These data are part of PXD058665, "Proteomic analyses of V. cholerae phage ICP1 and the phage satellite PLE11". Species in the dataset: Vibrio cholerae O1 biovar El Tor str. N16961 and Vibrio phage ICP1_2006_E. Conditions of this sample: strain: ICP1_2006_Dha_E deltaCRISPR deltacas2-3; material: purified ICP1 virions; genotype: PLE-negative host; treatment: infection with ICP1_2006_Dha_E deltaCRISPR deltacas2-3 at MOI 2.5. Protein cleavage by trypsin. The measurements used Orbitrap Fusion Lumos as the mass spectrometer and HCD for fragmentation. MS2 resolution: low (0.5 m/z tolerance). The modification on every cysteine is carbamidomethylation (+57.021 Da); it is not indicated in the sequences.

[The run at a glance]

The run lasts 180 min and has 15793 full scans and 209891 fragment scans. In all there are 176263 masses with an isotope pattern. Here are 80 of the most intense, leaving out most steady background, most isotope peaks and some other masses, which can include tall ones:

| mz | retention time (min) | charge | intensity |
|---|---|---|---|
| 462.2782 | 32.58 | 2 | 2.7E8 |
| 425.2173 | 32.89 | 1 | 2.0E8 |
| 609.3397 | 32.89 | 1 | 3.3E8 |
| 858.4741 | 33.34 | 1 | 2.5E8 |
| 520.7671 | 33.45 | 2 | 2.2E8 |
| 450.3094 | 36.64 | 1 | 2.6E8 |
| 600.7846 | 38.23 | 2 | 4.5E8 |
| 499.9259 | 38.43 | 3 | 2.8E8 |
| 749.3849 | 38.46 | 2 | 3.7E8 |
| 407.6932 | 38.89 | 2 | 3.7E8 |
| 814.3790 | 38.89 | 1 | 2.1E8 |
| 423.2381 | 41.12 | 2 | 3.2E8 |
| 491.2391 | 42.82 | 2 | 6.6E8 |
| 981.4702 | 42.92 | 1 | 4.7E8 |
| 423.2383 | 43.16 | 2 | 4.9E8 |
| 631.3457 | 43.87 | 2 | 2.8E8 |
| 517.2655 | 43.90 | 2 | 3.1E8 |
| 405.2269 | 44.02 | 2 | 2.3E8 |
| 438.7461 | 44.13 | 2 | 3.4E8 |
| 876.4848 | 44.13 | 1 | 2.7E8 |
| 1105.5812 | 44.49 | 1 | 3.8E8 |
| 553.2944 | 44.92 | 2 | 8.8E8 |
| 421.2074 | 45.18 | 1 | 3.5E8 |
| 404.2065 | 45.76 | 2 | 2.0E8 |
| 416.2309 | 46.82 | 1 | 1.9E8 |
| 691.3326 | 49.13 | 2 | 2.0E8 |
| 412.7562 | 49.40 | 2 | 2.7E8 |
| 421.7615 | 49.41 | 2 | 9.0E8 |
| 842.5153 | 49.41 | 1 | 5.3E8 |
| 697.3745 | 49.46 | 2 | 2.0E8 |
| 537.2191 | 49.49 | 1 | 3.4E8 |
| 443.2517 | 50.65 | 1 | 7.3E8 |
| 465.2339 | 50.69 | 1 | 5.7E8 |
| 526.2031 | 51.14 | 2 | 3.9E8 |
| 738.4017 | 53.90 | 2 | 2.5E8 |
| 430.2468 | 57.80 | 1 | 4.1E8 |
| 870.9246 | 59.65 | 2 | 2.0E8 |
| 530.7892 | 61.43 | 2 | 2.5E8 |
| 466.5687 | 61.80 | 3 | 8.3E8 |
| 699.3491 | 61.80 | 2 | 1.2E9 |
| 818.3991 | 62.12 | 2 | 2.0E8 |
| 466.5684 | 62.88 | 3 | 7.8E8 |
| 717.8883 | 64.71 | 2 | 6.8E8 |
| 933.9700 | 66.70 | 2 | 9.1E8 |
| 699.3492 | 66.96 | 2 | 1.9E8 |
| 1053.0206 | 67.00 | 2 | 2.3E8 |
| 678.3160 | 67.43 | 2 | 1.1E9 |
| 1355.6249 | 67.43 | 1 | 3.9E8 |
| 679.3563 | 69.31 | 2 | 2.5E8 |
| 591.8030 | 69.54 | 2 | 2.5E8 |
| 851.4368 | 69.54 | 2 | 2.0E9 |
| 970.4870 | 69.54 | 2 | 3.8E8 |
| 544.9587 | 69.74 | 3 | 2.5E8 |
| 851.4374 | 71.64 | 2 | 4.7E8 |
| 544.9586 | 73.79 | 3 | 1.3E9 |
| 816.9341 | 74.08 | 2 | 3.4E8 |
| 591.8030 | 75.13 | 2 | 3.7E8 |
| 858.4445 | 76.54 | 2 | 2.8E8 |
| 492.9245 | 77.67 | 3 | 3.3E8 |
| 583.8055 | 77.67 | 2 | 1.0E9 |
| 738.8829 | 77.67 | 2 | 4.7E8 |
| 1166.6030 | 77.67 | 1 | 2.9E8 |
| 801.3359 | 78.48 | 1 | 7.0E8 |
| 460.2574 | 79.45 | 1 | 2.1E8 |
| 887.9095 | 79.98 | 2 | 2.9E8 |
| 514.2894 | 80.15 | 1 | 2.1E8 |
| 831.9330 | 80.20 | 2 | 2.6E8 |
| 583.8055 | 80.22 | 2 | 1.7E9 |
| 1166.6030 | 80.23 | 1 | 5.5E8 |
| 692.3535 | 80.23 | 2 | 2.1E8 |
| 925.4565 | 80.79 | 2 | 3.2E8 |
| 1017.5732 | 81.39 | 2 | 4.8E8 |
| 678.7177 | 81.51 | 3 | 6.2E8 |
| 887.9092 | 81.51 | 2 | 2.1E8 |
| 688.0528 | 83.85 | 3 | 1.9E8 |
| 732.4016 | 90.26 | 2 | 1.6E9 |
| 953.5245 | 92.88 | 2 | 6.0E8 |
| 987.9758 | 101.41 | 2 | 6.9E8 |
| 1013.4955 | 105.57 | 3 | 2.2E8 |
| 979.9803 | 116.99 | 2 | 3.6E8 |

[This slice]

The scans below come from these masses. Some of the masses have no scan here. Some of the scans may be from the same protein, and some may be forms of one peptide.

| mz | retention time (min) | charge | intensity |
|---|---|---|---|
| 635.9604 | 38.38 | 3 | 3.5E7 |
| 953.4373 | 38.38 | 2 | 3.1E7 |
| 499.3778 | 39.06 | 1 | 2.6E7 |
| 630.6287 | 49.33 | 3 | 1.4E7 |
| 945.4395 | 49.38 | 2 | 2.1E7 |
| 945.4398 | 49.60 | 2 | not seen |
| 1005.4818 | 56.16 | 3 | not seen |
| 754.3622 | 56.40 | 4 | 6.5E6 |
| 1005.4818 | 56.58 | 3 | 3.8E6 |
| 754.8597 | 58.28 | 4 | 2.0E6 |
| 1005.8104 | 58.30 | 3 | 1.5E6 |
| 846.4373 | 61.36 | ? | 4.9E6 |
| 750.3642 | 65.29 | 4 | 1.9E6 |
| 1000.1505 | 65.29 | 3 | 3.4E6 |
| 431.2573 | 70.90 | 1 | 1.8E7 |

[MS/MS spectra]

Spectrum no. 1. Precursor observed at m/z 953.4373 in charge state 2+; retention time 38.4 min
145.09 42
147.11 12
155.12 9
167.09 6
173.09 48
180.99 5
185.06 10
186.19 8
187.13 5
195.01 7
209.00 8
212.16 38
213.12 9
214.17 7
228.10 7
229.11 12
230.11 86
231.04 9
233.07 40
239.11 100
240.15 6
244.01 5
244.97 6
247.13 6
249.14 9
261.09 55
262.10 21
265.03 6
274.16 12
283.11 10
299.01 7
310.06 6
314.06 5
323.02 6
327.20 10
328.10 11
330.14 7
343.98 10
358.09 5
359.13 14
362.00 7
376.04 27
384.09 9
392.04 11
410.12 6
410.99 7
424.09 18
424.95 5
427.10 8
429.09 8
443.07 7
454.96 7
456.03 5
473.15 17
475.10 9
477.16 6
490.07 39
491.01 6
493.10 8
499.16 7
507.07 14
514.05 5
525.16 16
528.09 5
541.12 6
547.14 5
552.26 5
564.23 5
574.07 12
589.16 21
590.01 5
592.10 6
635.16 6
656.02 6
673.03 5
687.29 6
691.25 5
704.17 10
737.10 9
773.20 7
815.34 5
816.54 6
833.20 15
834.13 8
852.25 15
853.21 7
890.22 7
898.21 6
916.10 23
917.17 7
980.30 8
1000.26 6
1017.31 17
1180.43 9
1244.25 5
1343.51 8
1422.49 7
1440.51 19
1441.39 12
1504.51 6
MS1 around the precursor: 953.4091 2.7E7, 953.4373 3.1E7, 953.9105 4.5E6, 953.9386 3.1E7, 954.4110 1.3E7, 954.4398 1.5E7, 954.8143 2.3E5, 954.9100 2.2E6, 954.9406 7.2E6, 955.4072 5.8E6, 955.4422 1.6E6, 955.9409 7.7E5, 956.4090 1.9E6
Candidate: TATKPYYTM[Oxidation]EDVNNDK (0.99)
Marked peaks: 173.09 (b2), 145.09 (a2), 490.07 (y4), 376.04 (y3), 589.16 (y5), 473.15 (y4-NH3), 833.20 (y7), 359.13 (y3-NH3), 147.11 (y1), 274.16 (b3), 704.17 (y6), 384.09 (b4-H2O), 834.13 (y7 isotope), 980.30 (y8), 499.16 (b5), 244.97 (y2-NH3), 1504.51 (y12), 541.12 (y9++), 491.01 (y4 isotope), 244.01 (y2-H2O), 358.09 (y3-H2O), 590.01 (y5 isotope)

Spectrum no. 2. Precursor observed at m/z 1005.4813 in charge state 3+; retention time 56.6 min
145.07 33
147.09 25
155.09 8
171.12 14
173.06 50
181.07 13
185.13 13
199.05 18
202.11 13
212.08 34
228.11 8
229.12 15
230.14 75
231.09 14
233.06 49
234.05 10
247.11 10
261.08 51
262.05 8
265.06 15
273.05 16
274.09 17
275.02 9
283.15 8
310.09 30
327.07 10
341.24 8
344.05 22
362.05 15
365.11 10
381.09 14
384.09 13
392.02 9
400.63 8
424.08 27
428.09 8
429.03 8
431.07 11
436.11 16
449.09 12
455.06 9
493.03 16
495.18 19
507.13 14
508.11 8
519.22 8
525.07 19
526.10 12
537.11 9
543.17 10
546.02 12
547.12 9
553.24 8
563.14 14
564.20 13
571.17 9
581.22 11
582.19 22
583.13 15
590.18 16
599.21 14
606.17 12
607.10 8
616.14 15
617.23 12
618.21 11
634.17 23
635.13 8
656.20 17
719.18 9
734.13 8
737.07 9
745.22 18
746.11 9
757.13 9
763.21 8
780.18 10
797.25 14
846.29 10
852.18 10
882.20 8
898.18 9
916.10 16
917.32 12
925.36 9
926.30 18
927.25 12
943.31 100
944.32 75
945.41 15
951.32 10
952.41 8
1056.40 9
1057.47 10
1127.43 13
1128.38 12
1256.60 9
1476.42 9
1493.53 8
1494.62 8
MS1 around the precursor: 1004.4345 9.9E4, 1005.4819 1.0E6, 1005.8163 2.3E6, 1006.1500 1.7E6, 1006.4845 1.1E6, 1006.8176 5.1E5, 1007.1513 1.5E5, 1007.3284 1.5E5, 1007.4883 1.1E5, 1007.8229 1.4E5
Against scan 1, the neutral mass is about 1108.56 Da heavier. Shared peaks include that scan's b2, b3 and y1.
Candidate: TATKPYYTM[Oxidation]EDVNNDKAIPTYSNAYK (0.98)
Marked peaks: 943.31 (y8), 173.06 (b2), 145.07 (a2), 310.09 (y2), 147.09 (y1), 582.19 (y5), 495.18 (y4), 926.30 (b8 or y8-NH3), 745.22 (y6), 274.09 (b3), 381.09 (y3), 1127.43 (y10), 384.09 (b4-H2O), 846.29 (y7), 746.11 (y6 isotope), 925.36 (y8-H2O), 1056.40 (y9), 155.09 (b2-H2O)

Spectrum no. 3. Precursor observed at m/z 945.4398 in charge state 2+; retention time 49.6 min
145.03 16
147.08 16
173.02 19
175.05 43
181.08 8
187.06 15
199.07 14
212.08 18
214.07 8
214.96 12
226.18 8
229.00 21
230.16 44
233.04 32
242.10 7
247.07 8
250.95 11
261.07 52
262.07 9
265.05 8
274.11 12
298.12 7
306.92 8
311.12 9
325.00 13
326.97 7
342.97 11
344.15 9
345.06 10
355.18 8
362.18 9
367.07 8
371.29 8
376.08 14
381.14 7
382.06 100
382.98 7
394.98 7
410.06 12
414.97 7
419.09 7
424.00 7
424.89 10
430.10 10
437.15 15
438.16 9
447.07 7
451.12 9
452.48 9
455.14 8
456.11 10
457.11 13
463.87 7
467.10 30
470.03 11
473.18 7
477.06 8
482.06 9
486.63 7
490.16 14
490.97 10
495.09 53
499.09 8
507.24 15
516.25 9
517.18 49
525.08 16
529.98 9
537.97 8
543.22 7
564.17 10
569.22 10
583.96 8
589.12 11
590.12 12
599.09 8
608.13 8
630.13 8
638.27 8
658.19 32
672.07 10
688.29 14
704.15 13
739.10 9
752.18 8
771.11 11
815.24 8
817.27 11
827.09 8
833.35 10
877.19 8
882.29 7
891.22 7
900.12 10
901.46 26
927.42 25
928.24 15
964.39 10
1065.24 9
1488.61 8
Compared with scan 1, the neutral mass is about 16.00 Da lighter. Recurring here: scan 1's b3, b5, y1, y3, y4, y5, y6 and y7. Shifted by that mass: that scan's y8 to 964.39, y12 to 1488.61.
Candidate: TATKPYYTMEDVNNDK (0.90)
Marked peaks: 173.02 (b2), 145.03 (a2), 147.08 (y1), 376.08 (y3), 490.16 (y4), 704.15 (y6), 274.11 (b3), 589.12 (y5), 964.39 (y8), 833.35 (y7), 1065.24 (y9), 815.24 (y7-H2O or b14++), 1488.61 (y12), 499.09 (b5), 473.18 (y4-NH3), 463.87 (b8++)

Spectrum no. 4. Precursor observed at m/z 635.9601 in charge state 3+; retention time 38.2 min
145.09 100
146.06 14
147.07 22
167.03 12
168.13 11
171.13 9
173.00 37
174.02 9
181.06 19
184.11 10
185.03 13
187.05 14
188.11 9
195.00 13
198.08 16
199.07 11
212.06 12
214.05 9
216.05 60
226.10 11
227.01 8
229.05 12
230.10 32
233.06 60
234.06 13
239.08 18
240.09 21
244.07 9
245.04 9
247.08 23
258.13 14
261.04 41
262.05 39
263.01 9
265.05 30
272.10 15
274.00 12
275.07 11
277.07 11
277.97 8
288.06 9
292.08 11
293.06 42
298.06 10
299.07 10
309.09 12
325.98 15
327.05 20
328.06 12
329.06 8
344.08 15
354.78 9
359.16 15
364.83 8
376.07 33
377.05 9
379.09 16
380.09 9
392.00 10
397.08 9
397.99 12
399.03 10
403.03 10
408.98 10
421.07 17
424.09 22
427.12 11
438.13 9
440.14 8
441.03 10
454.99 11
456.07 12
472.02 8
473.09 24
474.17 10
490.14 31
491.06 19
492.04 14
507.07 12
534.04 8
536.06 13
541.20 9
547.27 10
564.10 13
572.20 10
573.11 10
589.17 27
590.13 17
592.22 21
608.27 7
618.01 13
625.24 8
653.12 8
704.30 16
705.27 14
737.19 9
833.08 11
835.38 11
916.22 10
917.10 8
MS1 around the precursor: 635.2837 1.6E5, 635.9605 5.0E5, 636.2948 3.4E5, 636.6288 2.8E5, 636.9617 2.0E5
Same neutral mass as scan 1, at another charge and at about the same time. Recurring here: that scan's b2, b3, y1, y3, y4, y5 and y9++.
Candidate: TATKPYYTM[Oxidation]EDVNNDK (0.99)
Marked peaks: 145.09 (a2), 262.05 (y2), 173.00 (b2), 376.07 (y3), 490.14 (y4), 589.17 (y5), 473.09 (y4-NH3), 147.07 (y1), 704.30 (y6 or y11++), 274.00 (b3), 572.20 (y5-NH3), 474.17 (y4-NH3 isotope), 377.05 (y3 isotope), 244.07 (y2-H2O), 541.20 (y9++)

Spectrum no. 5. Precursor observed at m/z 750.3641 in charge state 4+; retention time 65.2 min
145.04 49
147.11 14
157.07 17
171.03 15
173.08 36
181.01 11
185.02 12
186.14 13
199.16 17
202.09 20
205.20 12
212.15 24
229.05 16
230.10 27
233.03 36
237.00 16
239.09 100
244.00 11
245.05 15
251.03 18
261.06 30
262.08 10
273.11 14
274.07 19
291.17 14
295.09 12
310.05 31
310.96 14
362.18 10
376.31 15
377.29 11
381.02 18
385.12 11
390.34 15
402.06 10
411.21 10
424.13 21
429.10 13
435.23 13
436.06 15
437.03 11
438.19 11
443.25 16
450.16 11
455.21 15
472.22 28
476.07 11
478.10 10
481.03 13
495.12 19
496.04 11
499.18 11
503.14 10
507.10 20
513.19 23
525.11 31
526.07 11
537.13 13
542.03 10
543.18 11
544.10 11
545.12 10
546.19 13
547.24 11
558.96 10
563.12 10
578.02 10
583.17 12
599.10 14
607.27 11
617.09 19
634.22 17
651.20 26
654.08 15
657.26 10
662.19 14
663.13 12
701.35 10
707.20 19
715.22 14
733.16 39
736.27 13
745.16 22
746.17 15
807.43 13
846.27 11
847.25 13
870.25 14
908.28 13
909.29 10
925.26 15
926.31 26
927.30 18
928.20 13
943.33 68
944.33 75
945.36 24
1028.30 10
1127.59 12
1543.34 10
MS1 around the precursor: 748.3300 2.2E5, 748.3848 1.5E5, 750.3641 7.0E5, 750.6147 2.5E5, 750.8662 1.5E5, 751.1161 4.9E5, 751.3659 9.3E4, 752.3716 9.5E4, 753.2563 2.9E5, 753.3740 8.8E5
Relative to scan 2, this peptide measures about 15.99 Da lighter. Shared peaks include that scan's b3, y1, y2, y3, y4, y6, y7 and y8.
Candidate: TATKPYYTMEDVNNDKAIPTYSNAYK (0.99)
Marked peaks: 943.33 (y8), 145.04 (a2), 173.08 (b2), 310.05 (y2), 472.22 (y8++), 926.31 (b8), 651.20 (b11++), 745.16 (y6), 274.07 (b3), 495.12 (y4), 381.02 (y3), 927.30 (b8 isotope), 634.22 (a6), 662.19 (b6), 147.11 (y1), 1127.59 (b20++ or y10), 385.12 (b4-NH3), 846.27 (y7), 499.18 (b5), 478.10 (y4-NH3), 402.06 (b4)

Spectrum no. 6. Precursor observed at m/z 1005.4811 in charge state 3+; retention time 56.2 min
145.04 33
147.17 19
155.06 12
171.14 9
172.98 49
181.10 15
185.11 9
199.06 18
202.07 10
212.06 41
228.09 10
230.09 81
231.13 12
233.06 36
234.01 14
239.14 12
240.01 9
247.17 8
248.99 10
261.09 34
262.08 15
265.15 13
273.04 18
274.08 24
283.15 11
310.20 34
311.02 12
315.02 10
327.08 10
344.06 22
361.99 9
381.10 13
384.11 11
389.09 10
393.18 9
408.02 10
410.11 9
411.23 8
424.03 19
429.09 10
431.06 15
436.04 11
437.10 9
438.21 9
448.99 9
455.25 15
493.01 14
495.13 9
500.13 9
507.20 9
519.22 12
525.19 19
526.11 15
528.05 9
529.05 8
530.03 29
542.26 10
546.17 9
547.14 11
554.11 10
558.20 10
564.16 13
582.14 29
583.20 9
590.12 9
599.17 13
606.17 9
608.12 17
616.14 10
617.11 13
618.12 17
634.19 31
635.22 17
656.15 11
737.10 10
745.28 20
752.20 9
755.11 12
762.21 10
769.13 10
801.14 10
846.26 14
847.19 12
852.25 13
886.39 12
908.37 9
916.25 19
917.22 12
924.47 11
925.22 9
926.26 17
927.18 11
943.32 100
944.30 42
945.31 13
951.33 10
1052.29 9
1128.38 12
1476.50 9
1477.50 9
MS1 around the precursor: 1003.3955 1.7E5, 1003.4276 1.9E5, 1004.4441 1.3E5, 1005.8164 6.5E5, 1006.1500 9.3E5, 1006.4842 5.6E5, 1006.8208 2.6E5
The same precursor as scan 2 and at about the same time. Recurring here: that scan's y1, y2, y3, y4, y5, y6, y7 and y8.
Candidate: TATKPYYTM[Oxidation]EDVNNDKAIPTYSNAYK (0.98)
Marked peaks: 943.32 (y8), 172.98 (b2), 310.20 (y2), 145.04 (a2), 634.19 (a6), 582.14 (y5), 274.08 (b3), 745.28 (y6), 147.17 (y1), 926.26 (b8 or y8-NH3), 846.26 (y7), 381.10 (y3), 564.16 (y5-H2O or y10++), 155.06 (b2-H2O), 384.11 (b4-H2O), 583.20 (y5 isotope), 495.13 (y4)

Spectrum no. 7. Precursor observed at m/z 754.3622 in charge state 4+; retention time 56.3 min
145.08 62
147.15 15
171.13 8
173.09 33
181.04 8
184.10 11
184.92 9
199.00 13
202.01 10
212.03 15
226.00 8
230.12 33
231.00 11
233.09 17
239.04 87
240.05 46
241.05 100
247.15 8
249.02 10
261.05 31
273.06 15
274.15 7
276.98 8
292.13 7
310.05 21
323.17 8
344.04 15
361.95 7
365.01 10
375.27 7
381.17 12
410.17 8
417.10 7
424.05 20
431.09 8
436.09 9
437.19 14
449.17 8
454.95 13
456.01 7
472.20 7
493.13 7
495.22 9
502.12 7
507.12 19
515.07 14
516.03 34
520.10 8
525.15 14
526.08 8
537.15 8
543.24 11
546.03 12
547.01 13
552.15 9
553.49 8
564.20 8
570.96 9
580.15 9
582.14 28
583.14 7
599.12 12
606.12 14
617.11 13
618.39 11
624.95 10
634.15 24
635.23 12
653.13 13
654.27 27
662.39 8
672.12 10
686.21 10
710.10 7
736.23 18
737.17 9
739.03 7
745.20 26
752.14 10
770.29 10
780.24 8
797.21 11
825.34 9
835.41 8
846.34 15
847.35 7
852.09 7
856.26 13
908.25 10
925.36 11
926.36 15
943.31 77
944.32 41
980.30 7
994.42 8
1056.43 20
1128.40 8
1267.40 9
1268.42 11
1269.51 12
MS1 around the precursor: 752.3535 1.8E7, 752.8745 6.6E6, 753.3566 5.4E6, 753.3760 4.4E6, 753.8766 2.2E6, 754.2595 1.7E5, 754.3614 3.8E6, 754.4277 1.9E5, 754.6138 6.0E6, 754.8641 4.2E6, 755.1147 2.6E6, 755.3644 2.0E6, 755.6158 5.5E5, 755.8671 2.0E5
Same neutral mass as scan 6, in a different charge state and at about the same time. Recurring here: that scan's y1, y2, y3, y4, y5, y6, y7 and y8.
Candidate: TATKPYYTM[Oxidation]EDVNNDKAIPTYSNAYK (0.99)
Marked peaks: 943.31 (y8), 145.08 (a2), 173.09 (b2), 582.14 (y5), 745.20 (y6), 310.05 (y2), 1056.43 (y9), 147.15 (y1), 926.36 (b8), 846.34 (y7), 381.17 (y3), 925.36 (y8-H2O), 495.22 (y4), 825.34 (b7), 537.15 (b9++), 662.39 (b6), 847.35 (y7 isotope), 980.30 (b17++), 583.14 (y5 isotope), 472.20 (y8++)

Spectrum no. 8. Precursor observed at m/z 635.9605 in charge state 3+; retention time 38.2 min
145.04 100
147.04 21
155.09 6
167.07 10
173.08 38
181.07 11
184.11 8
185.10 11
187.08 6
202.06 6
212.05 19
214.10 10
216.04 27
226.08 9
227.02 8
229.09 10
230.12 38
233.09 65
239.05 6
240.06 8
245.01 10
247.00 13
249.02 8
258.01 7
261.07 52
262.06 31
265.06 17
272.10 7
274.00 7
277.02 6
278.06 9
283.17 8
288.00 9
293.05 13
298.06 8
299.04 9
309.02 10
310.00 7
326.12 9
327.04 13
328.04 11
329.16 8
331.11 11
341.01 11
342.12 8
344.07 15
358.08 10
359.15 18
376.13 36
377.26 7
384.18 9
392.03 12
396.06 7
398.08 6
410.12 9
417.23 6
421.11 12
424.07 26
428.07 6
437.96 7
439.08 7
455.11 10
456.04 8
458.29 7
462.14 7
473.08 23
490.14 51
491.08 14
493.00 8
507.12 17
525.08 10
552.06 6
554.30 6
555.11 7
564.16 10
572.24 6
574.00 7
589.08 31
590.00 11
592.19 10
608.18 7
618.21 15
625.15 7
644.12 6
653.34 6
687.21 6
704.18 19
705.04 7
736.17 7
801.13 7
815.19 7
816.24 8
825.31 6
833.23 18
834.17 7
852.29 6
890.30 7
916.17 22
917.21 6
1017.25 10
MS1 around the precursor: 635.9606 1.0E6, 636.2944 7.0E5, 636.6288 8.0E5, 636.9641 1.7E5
Same neutral mass as scan 1, in a different charge state and at about the same time. Shared peaks include scan 1's b2, b3, y1, y3, y4, y5 and y7.
Candidate: TATKPYYTM[Oxidation]EDVNNDK (0.99)
Marked peaks: 145.04 (a2), 490.14 (y4), 173.08 (b2), 376.13 (y3), 262.06 (y2), 589.08 (y5), 147.04 (y1), 704.18 (y6 or y11++), 833.23 (y7), 491.08 (y4 isotope), 590.00 (y5 isotope), 245.01 (y2-NH3), 358.08 (y3-H2O), 384.18 (b4-H2O), 816.24 (y7-NH3), 834.17 (y7 isotope), 377.26 (y3 isotope), 274.00 (b3), 155.09 (b2-H2O), 572.24 (y5-NH3), 825.31 (b7), 687.21 (y6-NH3)

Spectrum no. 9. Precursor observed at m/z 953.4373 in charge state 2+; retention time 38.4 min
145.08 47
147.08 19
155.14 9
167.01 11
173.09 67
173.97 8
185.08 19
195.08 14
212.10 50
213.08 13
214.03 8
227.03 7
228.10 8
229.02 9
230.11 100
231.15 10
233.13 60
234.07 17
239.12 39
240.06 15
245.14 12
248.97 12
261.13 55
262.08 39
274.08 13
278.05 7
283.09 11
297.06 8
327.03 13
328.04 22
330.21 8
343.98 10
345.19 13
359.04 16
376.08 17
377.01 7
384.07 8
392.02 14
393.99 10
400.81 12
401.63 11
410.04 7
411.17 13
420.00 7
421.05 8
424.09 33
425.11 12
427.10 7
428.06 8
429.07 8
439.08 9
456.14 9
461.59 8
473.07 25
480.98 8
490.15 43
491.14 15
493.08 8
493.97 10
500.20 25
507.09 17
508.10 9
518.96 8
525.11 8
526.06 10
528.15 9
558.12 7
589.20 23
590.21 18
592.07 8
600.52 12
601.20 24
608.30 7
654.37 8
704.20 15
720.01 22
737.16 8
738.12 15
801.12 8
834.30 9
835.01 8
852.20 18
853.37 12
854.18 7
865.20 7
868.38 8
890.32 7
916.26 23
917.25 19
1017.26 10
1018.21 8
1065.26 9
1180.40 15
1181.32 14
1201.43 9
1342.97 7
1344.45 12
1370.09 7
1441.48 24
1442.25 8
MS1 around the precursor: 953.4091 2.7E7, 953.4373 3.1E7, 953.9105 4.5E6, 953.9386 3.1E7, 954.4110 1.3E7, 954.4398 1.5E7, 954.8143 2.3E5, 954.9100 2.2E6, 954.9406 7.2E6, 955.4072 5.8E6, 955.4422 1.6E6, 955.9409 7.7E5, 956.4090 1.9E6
Same precursor as scan 1 and at about the same time. Shared peaks include scan 1's b2, b3, y1, y3, y4 and y5.
Candidate: TATKPYYTM[Oxidation]EDVNNDK (0.99)
Marked peaks: 173.09 (b2), 145.08 (a2), 490.15 (y4), 589.20 (y5), 147.08 (y1), 376.08 (y3), 704.20 (y6 or y11++), 491.14 (y4 isotope), 274.08 (b3), 384.07 (b4-H2O)

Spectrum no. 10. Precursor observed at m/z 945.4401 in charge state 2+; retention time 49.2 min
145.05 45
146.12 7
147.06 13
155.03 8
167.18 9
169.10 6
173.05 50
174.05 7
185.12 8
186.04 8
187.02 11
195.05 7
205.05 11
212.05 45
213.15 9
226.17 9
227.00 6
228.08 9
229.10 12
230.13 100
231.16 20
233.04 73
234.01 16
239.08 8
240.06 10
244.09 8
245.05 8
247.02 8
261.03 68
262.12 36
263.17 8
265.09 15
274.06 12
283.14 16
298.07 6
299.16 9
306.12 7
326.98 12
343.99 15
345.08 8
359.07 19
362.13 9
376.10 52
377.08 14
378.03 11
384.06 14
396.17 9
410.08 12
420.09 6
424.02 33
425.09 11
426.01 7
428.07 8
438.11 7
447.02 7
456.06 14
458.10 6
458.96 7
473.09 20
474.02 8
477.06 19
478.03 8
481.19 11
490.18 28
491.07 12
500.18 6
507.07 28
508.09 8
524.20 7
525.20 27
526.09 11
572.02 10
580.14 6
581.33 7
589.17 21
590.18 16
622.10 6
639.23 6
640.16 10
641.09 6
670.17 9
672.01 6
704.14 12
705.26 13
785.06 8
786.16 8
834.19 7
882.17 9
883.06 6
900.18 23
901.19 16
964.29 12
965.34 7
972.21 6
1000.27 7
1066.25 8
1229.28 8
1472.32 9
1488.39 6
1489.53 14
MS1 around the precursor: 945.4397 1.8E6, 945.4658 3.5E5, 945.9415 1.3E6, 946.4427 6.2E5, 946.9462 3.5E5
Same precursor as scan 3 and at about the same time. The peaks in common include that scan's b2, b3, y1, y3, y4, y5, y6 and y8.
Candidate: TATKPYYTMEDVNNDK (0.99)
Marked peaks: 376.10 (y3), 173.05 (b2), 145.05 (a2), 262.12 (y2), 490.18 (y4), 589.17 (y5), 359.07 (y3-NH3), 377.08 (y3 isotope), 147.06 (y1), 491.07 (y4 isotope), 704.14 (y6), 274.06 (b3), 964.29 (y8), 481.19 (b5-H2O), 155.03 (b2-H2O), 244.09 (y2-H2O), 965.34 (y8 isotope), 524.20 (y9-H2O++)

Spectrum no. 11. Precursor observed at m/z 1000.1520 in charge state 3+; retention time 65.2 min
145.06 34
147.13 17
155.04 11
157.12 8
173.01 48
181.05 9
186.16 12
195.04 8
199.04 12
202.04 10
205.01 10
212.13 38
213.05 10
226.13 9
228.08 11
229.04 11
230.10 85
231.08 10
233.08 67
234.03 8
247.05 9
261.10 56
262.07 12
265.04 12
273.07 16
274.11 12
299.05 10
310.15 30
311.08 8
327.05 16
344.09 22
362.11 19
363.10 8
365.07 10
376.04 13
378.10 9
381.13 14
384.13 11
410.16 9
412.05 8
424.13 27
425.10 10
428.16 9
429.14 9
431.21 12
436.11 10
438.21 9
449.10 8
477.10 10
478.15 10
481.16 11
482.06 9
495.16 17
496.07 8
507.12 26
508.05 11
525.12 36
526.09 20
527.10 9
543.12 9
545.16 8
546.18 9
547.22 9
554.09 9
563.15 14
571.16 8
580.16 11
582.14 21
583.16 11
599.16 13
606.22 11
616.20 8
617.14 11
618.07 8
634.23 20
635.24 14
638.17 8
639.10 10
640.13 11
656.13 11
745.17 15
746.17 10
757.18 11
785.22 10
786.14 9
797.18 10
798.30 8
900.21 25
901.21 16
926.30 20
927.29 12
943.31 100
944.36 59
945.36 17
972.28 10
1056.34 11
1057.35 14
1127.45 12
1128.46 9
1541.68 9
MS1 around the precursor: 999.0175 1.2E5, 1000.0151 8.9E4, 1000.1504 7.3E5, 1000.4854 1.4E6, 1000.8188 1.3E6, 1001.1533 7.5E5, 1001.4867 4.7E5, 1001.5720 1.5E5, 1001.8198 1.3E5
The same neutral mass as scan 5, at another charge and at about the same time. Shared peaks include scan 5's b2, y1, y2, y3, y4, y6 and y8.
Candidate: TATKPYYTMEDVNNDKAIPTYSNAYK (0.99)
Marked peaks: 943.31 (y8), 944.36 (y8 isotope), 173.01 (b2), 145.06 (a2), 310.15 (y2), 582.14 (y5), 926.30 (b8 or y8-NH3), 495.16 (y4), 147.13 (y1), 745.17 (y6), 381.13 (y3), 1057.35 (b9), 1127.45 (y10), 1056.34 (y9), 384.13 (b4-H2O), 155.04 (b2-H2O), 481.16 (b5-H2O), 477.10 (y4-H2O), 1128.46 (y10 isotope)

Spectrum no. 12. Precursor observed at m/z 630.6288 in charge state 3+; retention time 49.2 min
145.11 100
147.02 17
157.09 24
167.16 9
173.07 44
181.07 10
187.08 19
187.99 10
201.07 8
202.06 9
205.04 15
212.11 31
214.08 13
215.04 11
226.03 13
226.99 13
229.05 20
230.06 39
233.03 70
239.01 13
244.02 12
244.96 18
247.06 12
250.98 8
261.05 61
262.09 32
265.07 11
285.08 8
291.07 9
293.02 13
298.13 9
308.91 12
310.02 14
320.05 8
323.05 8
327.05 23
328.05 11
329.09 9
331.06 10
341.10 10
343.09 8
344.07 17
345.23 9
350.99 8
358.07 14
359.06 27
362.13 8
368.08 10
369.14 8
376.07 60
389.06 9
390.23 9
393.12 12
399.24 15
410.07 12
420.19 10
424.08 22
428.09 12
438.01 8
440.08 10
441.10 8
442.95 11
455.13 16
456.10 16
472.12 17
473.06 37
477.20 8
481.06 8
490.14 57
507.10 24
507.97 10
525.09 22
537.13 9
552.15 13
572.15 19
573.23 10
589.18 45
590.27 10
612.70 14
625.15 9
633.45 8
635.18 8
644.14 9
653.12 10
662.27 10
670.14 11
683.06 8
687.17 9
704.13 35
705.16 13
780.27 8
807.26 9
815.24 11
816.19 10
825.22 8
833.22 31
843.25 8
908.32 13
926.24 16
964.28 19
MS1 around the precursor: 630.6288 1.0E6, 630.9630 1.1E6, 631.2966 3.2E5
Same neutral mass as scan 3, in a different charge state and at about the same time. Shared peaks include that scan's b2, y1, y3, y4, y5, y6, y7 and y8.
Candidate: TATKPYYTMEDVNNDK (0.99)
Marked peaks: 145.11 (a2), 376.07 (y3), 490.14 (y4), 589.18 (y5), 173.07 (b2), 473.06 (y4-NH3), 704.13 (y6), 262.09 (y2), 833.22 (y7), 359.06 (y3-NH3), 964.28 (y8), 572.15 (y5-NH3), 472.12 (y4-H2O), 147.02 (y1), 358.07 (y3-H2O), 705.16 (y6 isotope), 244.02 (y2-H2O), 815.24 (y7-H2O or b14++), 662.27 (b6), 590.27 (y5 isotope), 807.26 (b7-H2O), 687.17 (y6-NH3 or y11-H2O++), 825.22 (b7)

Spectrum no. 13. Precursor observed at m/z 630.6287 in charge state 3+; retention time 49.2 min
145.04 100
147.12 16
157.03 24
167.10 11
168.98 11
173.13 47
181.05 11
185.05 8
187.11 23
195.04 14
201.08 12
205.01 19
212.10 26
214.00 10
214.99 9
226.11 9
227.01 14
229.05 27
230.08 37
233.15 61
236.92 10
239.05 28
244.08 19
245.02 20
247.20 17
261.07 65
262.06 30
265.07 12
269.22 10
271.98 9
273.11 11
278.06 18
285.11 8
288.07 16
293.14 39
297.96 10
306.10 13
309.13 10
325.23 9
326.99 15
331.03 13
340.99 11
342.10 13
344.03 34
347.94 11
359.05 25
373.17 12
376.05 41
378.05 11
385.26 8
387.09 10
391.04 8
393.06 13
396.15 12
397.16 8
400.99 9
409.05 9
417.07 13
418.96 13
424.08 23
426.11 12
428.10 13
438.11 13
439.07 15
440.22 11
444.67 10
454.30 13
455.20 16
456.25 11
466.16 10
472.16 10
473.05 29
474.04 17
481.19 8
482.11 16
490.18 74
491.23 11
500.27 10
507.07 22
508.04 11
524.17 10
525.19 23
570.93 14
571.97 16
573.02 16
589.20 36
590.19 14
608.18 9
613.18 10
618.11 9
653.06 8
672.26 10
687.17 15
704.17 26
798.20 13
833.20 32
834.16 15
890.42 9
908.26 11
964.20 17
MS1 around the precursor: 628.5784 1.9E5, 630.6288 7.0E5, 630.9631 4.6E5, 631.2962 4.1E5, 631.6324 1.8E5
Same precursor as scan 12 and at about the same time. The peaks in common include that scan's b2, y1, y2, y3, y4, y5, y6 and y7.
Candidate: TATKPYYTMEDVNNDK (0.99)
Marked peaks: 145.04 (a2), 490.18 (y4), 173.13 (b2), 376.05 (y3), 589.20 (y5), 833.20 (y7), 262.06 (y2), 704.17 (y6), 359.05 (y3-NH3), 245.02 (y2-NH3), 244.08 (y2-H2O), 147.12 (y1), 834.16 (y7 isotope), 687.17 (y6-NH3 or y11-H2O++), 590.19 (y5 isotope), 491.23 (y4 isotope), 472.16 (y4-H2O), 481.19 (b5-H2O)

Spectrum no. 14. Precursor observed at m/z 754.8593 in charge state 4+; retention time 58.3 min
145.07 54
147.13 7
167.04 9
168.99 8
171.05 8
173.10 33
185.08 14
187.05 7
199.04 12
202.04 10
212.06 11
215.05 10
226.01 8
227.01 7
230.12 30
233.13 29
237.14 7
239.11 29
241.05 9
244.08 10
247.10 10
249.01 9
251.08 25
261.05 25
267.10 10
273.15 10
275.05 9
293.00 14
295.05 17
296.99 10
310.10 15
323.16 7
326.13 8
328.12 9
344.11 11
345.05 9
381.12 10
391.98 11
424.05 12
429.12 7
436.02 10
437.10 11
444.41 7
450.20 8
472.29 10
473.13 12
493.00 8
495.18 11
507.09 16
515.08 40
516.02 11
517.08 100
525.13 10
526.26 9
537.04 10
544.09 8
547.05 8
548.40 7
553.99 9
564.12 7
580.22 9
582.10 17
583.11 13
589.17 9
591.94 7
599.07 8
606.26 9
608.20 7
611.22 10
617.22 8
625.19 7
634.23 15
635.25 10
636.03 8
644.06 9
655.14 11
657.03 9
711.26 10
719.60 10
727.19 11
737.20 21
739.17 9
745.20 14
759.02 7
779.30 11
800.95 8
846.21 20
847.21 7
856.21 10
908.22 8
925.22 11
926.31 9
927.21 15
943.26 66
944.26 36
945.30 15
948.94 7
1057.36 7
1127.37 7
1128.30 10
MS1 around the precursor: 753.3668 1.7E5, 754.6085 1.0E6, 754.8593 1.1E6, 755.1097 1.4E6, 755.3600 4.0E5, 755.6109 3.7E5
Candidate: TATKPYYTM[Oxidation]EDVN[Deamidated]NDKAIPTYSNAYK picked at isotope +1 (0.45); TATKPYYTM[Oxidation]EDVNN[Deamidated]DKAIPTYSNAYK picked at isotope +1 (0.40)
Marked peaks (first sequence): 943.26 (y8), 145.07 (a2), 944.26 (y8 isotope), 173.10 (b2), 846.21 (y7), 582.10 (y5), 634.23 (a6), 310.10 (y2), 745.20 (y6), 293.00 (y2-NH3), 495.18 (y4), 727.19 (y6-H2O), 381.12 (y3), 847.21 (y7 isotope)

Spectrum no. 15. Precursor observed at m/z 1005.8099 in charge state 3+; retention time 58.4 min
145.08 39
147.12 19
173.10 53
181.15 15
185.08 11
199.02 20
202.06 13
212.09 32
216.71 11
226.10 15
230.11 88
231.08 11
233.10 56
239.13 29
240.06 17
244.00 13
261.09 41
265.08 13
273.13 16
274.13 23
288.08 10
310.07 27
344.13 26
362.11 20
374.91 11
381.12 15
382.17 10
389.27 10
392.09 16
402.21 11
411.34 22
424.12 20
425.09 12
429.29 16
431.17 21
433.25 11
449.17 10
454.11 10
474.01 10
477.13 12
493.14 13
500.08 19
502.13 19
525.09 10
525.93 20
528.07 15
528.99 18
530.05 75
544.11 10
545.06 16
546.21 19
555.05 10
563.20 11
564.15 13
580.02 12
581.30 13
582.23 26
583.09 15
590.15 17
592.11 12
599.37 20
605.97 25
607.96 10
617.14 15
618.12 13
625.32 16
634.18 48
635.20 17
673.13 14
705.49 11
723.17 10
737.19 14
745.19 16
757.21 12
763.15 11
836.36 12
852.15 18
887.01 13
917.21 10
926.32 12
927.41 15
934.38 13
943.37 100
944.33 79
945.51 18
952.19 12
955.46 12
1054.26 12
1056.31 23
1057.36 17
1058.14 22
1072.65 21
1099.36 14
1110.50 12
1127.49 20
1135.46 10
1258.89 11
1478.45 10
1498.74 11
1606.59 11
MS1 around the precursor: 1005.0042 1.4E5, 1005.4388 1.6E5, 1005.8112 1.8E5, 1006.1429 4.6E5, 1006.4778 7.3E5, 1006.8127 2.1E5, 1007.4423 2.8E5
Candidate: TATKPYYTM[Oxidation]EDVNN[Deamidated]DKAIPTYSNAYK (0.30); TATKPYYTM[Oxidation]EDVN[Deamidated]NDKAIPTYSNAYK (0.30)
The doubt is over which residue is modified.
Marked peaks (first sequence): 943.37 (y8), 173.10 (b2), 145.08 (a2), 310.07 (y2), 582.23 (y5), 274.13 (b3), 1056.31 (y9 or b9-NH3), 1127.49 (y10), 147.12 (y1), 745.19 (y6), 381.12 (y3), 926.32 (b8 or y8-NH3), 477.13 (y4-H2O), 1110.50 (y10-NH3), 402.21 (b4), 1258.89 (y21++)

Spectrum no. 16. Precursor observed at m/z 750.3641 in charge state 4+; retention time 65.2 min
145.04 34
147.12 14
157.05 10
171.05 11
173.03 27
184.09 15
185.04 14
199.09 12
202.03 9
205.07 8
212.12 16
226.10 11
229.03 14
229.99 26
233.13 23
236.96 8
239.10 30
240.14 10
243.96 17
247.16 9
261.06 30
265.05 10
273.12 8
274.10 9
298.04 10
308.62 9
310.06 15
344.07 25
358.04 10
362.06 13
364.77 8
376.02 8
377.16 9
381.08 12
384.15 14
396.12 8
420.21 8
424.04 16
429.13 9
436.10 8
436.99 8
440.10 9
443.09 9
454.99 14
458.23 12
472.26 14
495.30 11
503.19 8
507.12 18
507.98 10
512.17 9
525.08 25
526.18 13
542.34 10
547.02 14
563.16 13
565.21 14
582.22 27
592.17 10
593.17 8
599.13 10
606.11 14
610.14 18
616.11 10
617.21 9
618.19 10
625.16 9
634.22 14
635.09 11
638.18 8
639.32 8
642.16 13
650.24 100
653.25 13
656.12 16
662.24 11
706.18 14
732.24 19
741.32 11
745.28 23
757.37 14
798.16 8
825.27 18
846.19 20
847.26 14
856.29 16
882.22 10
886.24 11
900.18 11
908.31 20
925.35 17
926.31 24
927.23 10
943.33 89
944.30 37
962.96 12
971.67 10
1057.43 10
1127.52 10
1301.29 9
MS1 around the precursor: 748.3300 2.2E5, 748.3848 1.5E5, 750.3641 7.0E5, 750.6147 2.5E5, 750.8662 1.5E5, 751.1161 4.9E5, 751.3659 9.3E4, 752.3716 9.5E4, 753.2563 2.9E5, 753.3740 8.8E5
The same precursor as scan 5 and at about the same time. The peaks in common include scan 5's y1, y2, y3, y4, y6, y7, y8 and y8++.
Candidate: TATKPYYTMEDVNNDKAIPTYSNAYK (0.99)
Marked peaks: 943.33 (y8), 944.30 (y8 isotope), 145.04 (a2), 582.22 (y5), 173.03 (b2), 926.31 (b8), 745.28 (y6), 908.31 (b8-H2O), 846.19 (y7), 825.27 (b7), 925.35 (y8-H2O), 310.06 (y2), 634.22 (a6), 147.12 (y1), 565.21 (y5-NH3), 384.15 (b4-H2O), 472.26 (y8++), 847.26 (y7 isotope), 381.08 (y3), 662.24 (b6), 495.30 (y4), 1127.52 (y10), 1057.43 (b9), 927.23 (b8 isotope), 274.10 (b3)

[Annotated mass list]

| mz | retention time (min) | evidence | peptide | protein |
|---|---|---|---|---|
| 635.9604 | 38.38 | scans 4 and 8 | TATKPYYTM[Oxidation]EDVNNDK | ORF84 |
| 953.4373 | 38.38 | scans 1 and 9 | TATKPYYTM[Oxidation]EDVNNDK | ORF84 |
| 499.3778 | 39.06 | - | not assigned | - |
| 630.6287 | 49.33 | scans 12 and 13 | TATKPYYTMEDVNNDK | ORF84 |
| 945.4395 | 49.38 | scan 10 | TATKPYYTMEDVNNDK | ORF84 |
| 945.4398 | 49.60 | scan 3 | TATKPYYTMEDVNNDK | ORF84 |
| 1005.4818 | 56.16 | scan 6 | TATKPYYTM[Oxidation]EDVNNDKAIPTYSNAYK | ORF84 |
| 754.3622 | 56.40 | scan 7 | TATKPYYTM[Oxidation]EDVNNDKAIPTYSNAYK | ORF84 |
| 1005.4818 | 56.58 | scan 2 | TATKPYYTM[Oxidation]EDVNNDKAIPTYSNAYK | ORF84 |
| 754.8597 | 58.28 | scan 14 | TATKPYYTM[Oxidation]EDVN[Deamidated]NDKAIPTYSNAYK picked at isotope +1 (uncertain) | ORF84 |
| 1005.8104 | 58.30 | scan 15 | TATKPYYTM[Oxidation]EDVNN[Deamidated]DKAIPTYSNAYK (only a guess) | ORF84, if the peptide is right |
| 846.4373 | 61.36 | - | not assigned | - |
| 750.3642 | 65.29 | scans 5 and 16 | TATKPYYTMEDVNNDKAIPTYSNAYK | ORF84 |
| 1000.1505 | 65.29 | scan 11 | TATKPYYTMEDVNNDKAIPTYSNAYK | ORF84 |
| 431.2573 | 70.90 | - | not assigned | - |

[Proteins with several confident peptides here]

- Scans 1, 2, 3, 4, 5, 6, 7, 8, 9, 10, 11, 12, 13, 14 and 16: 2 peptides of Conserved structural protein (ORF84, F1D1A6, Vibrio phage ICP1). These scans cover residues 37-62 of its 463 residues. Scan 15 may belong here too.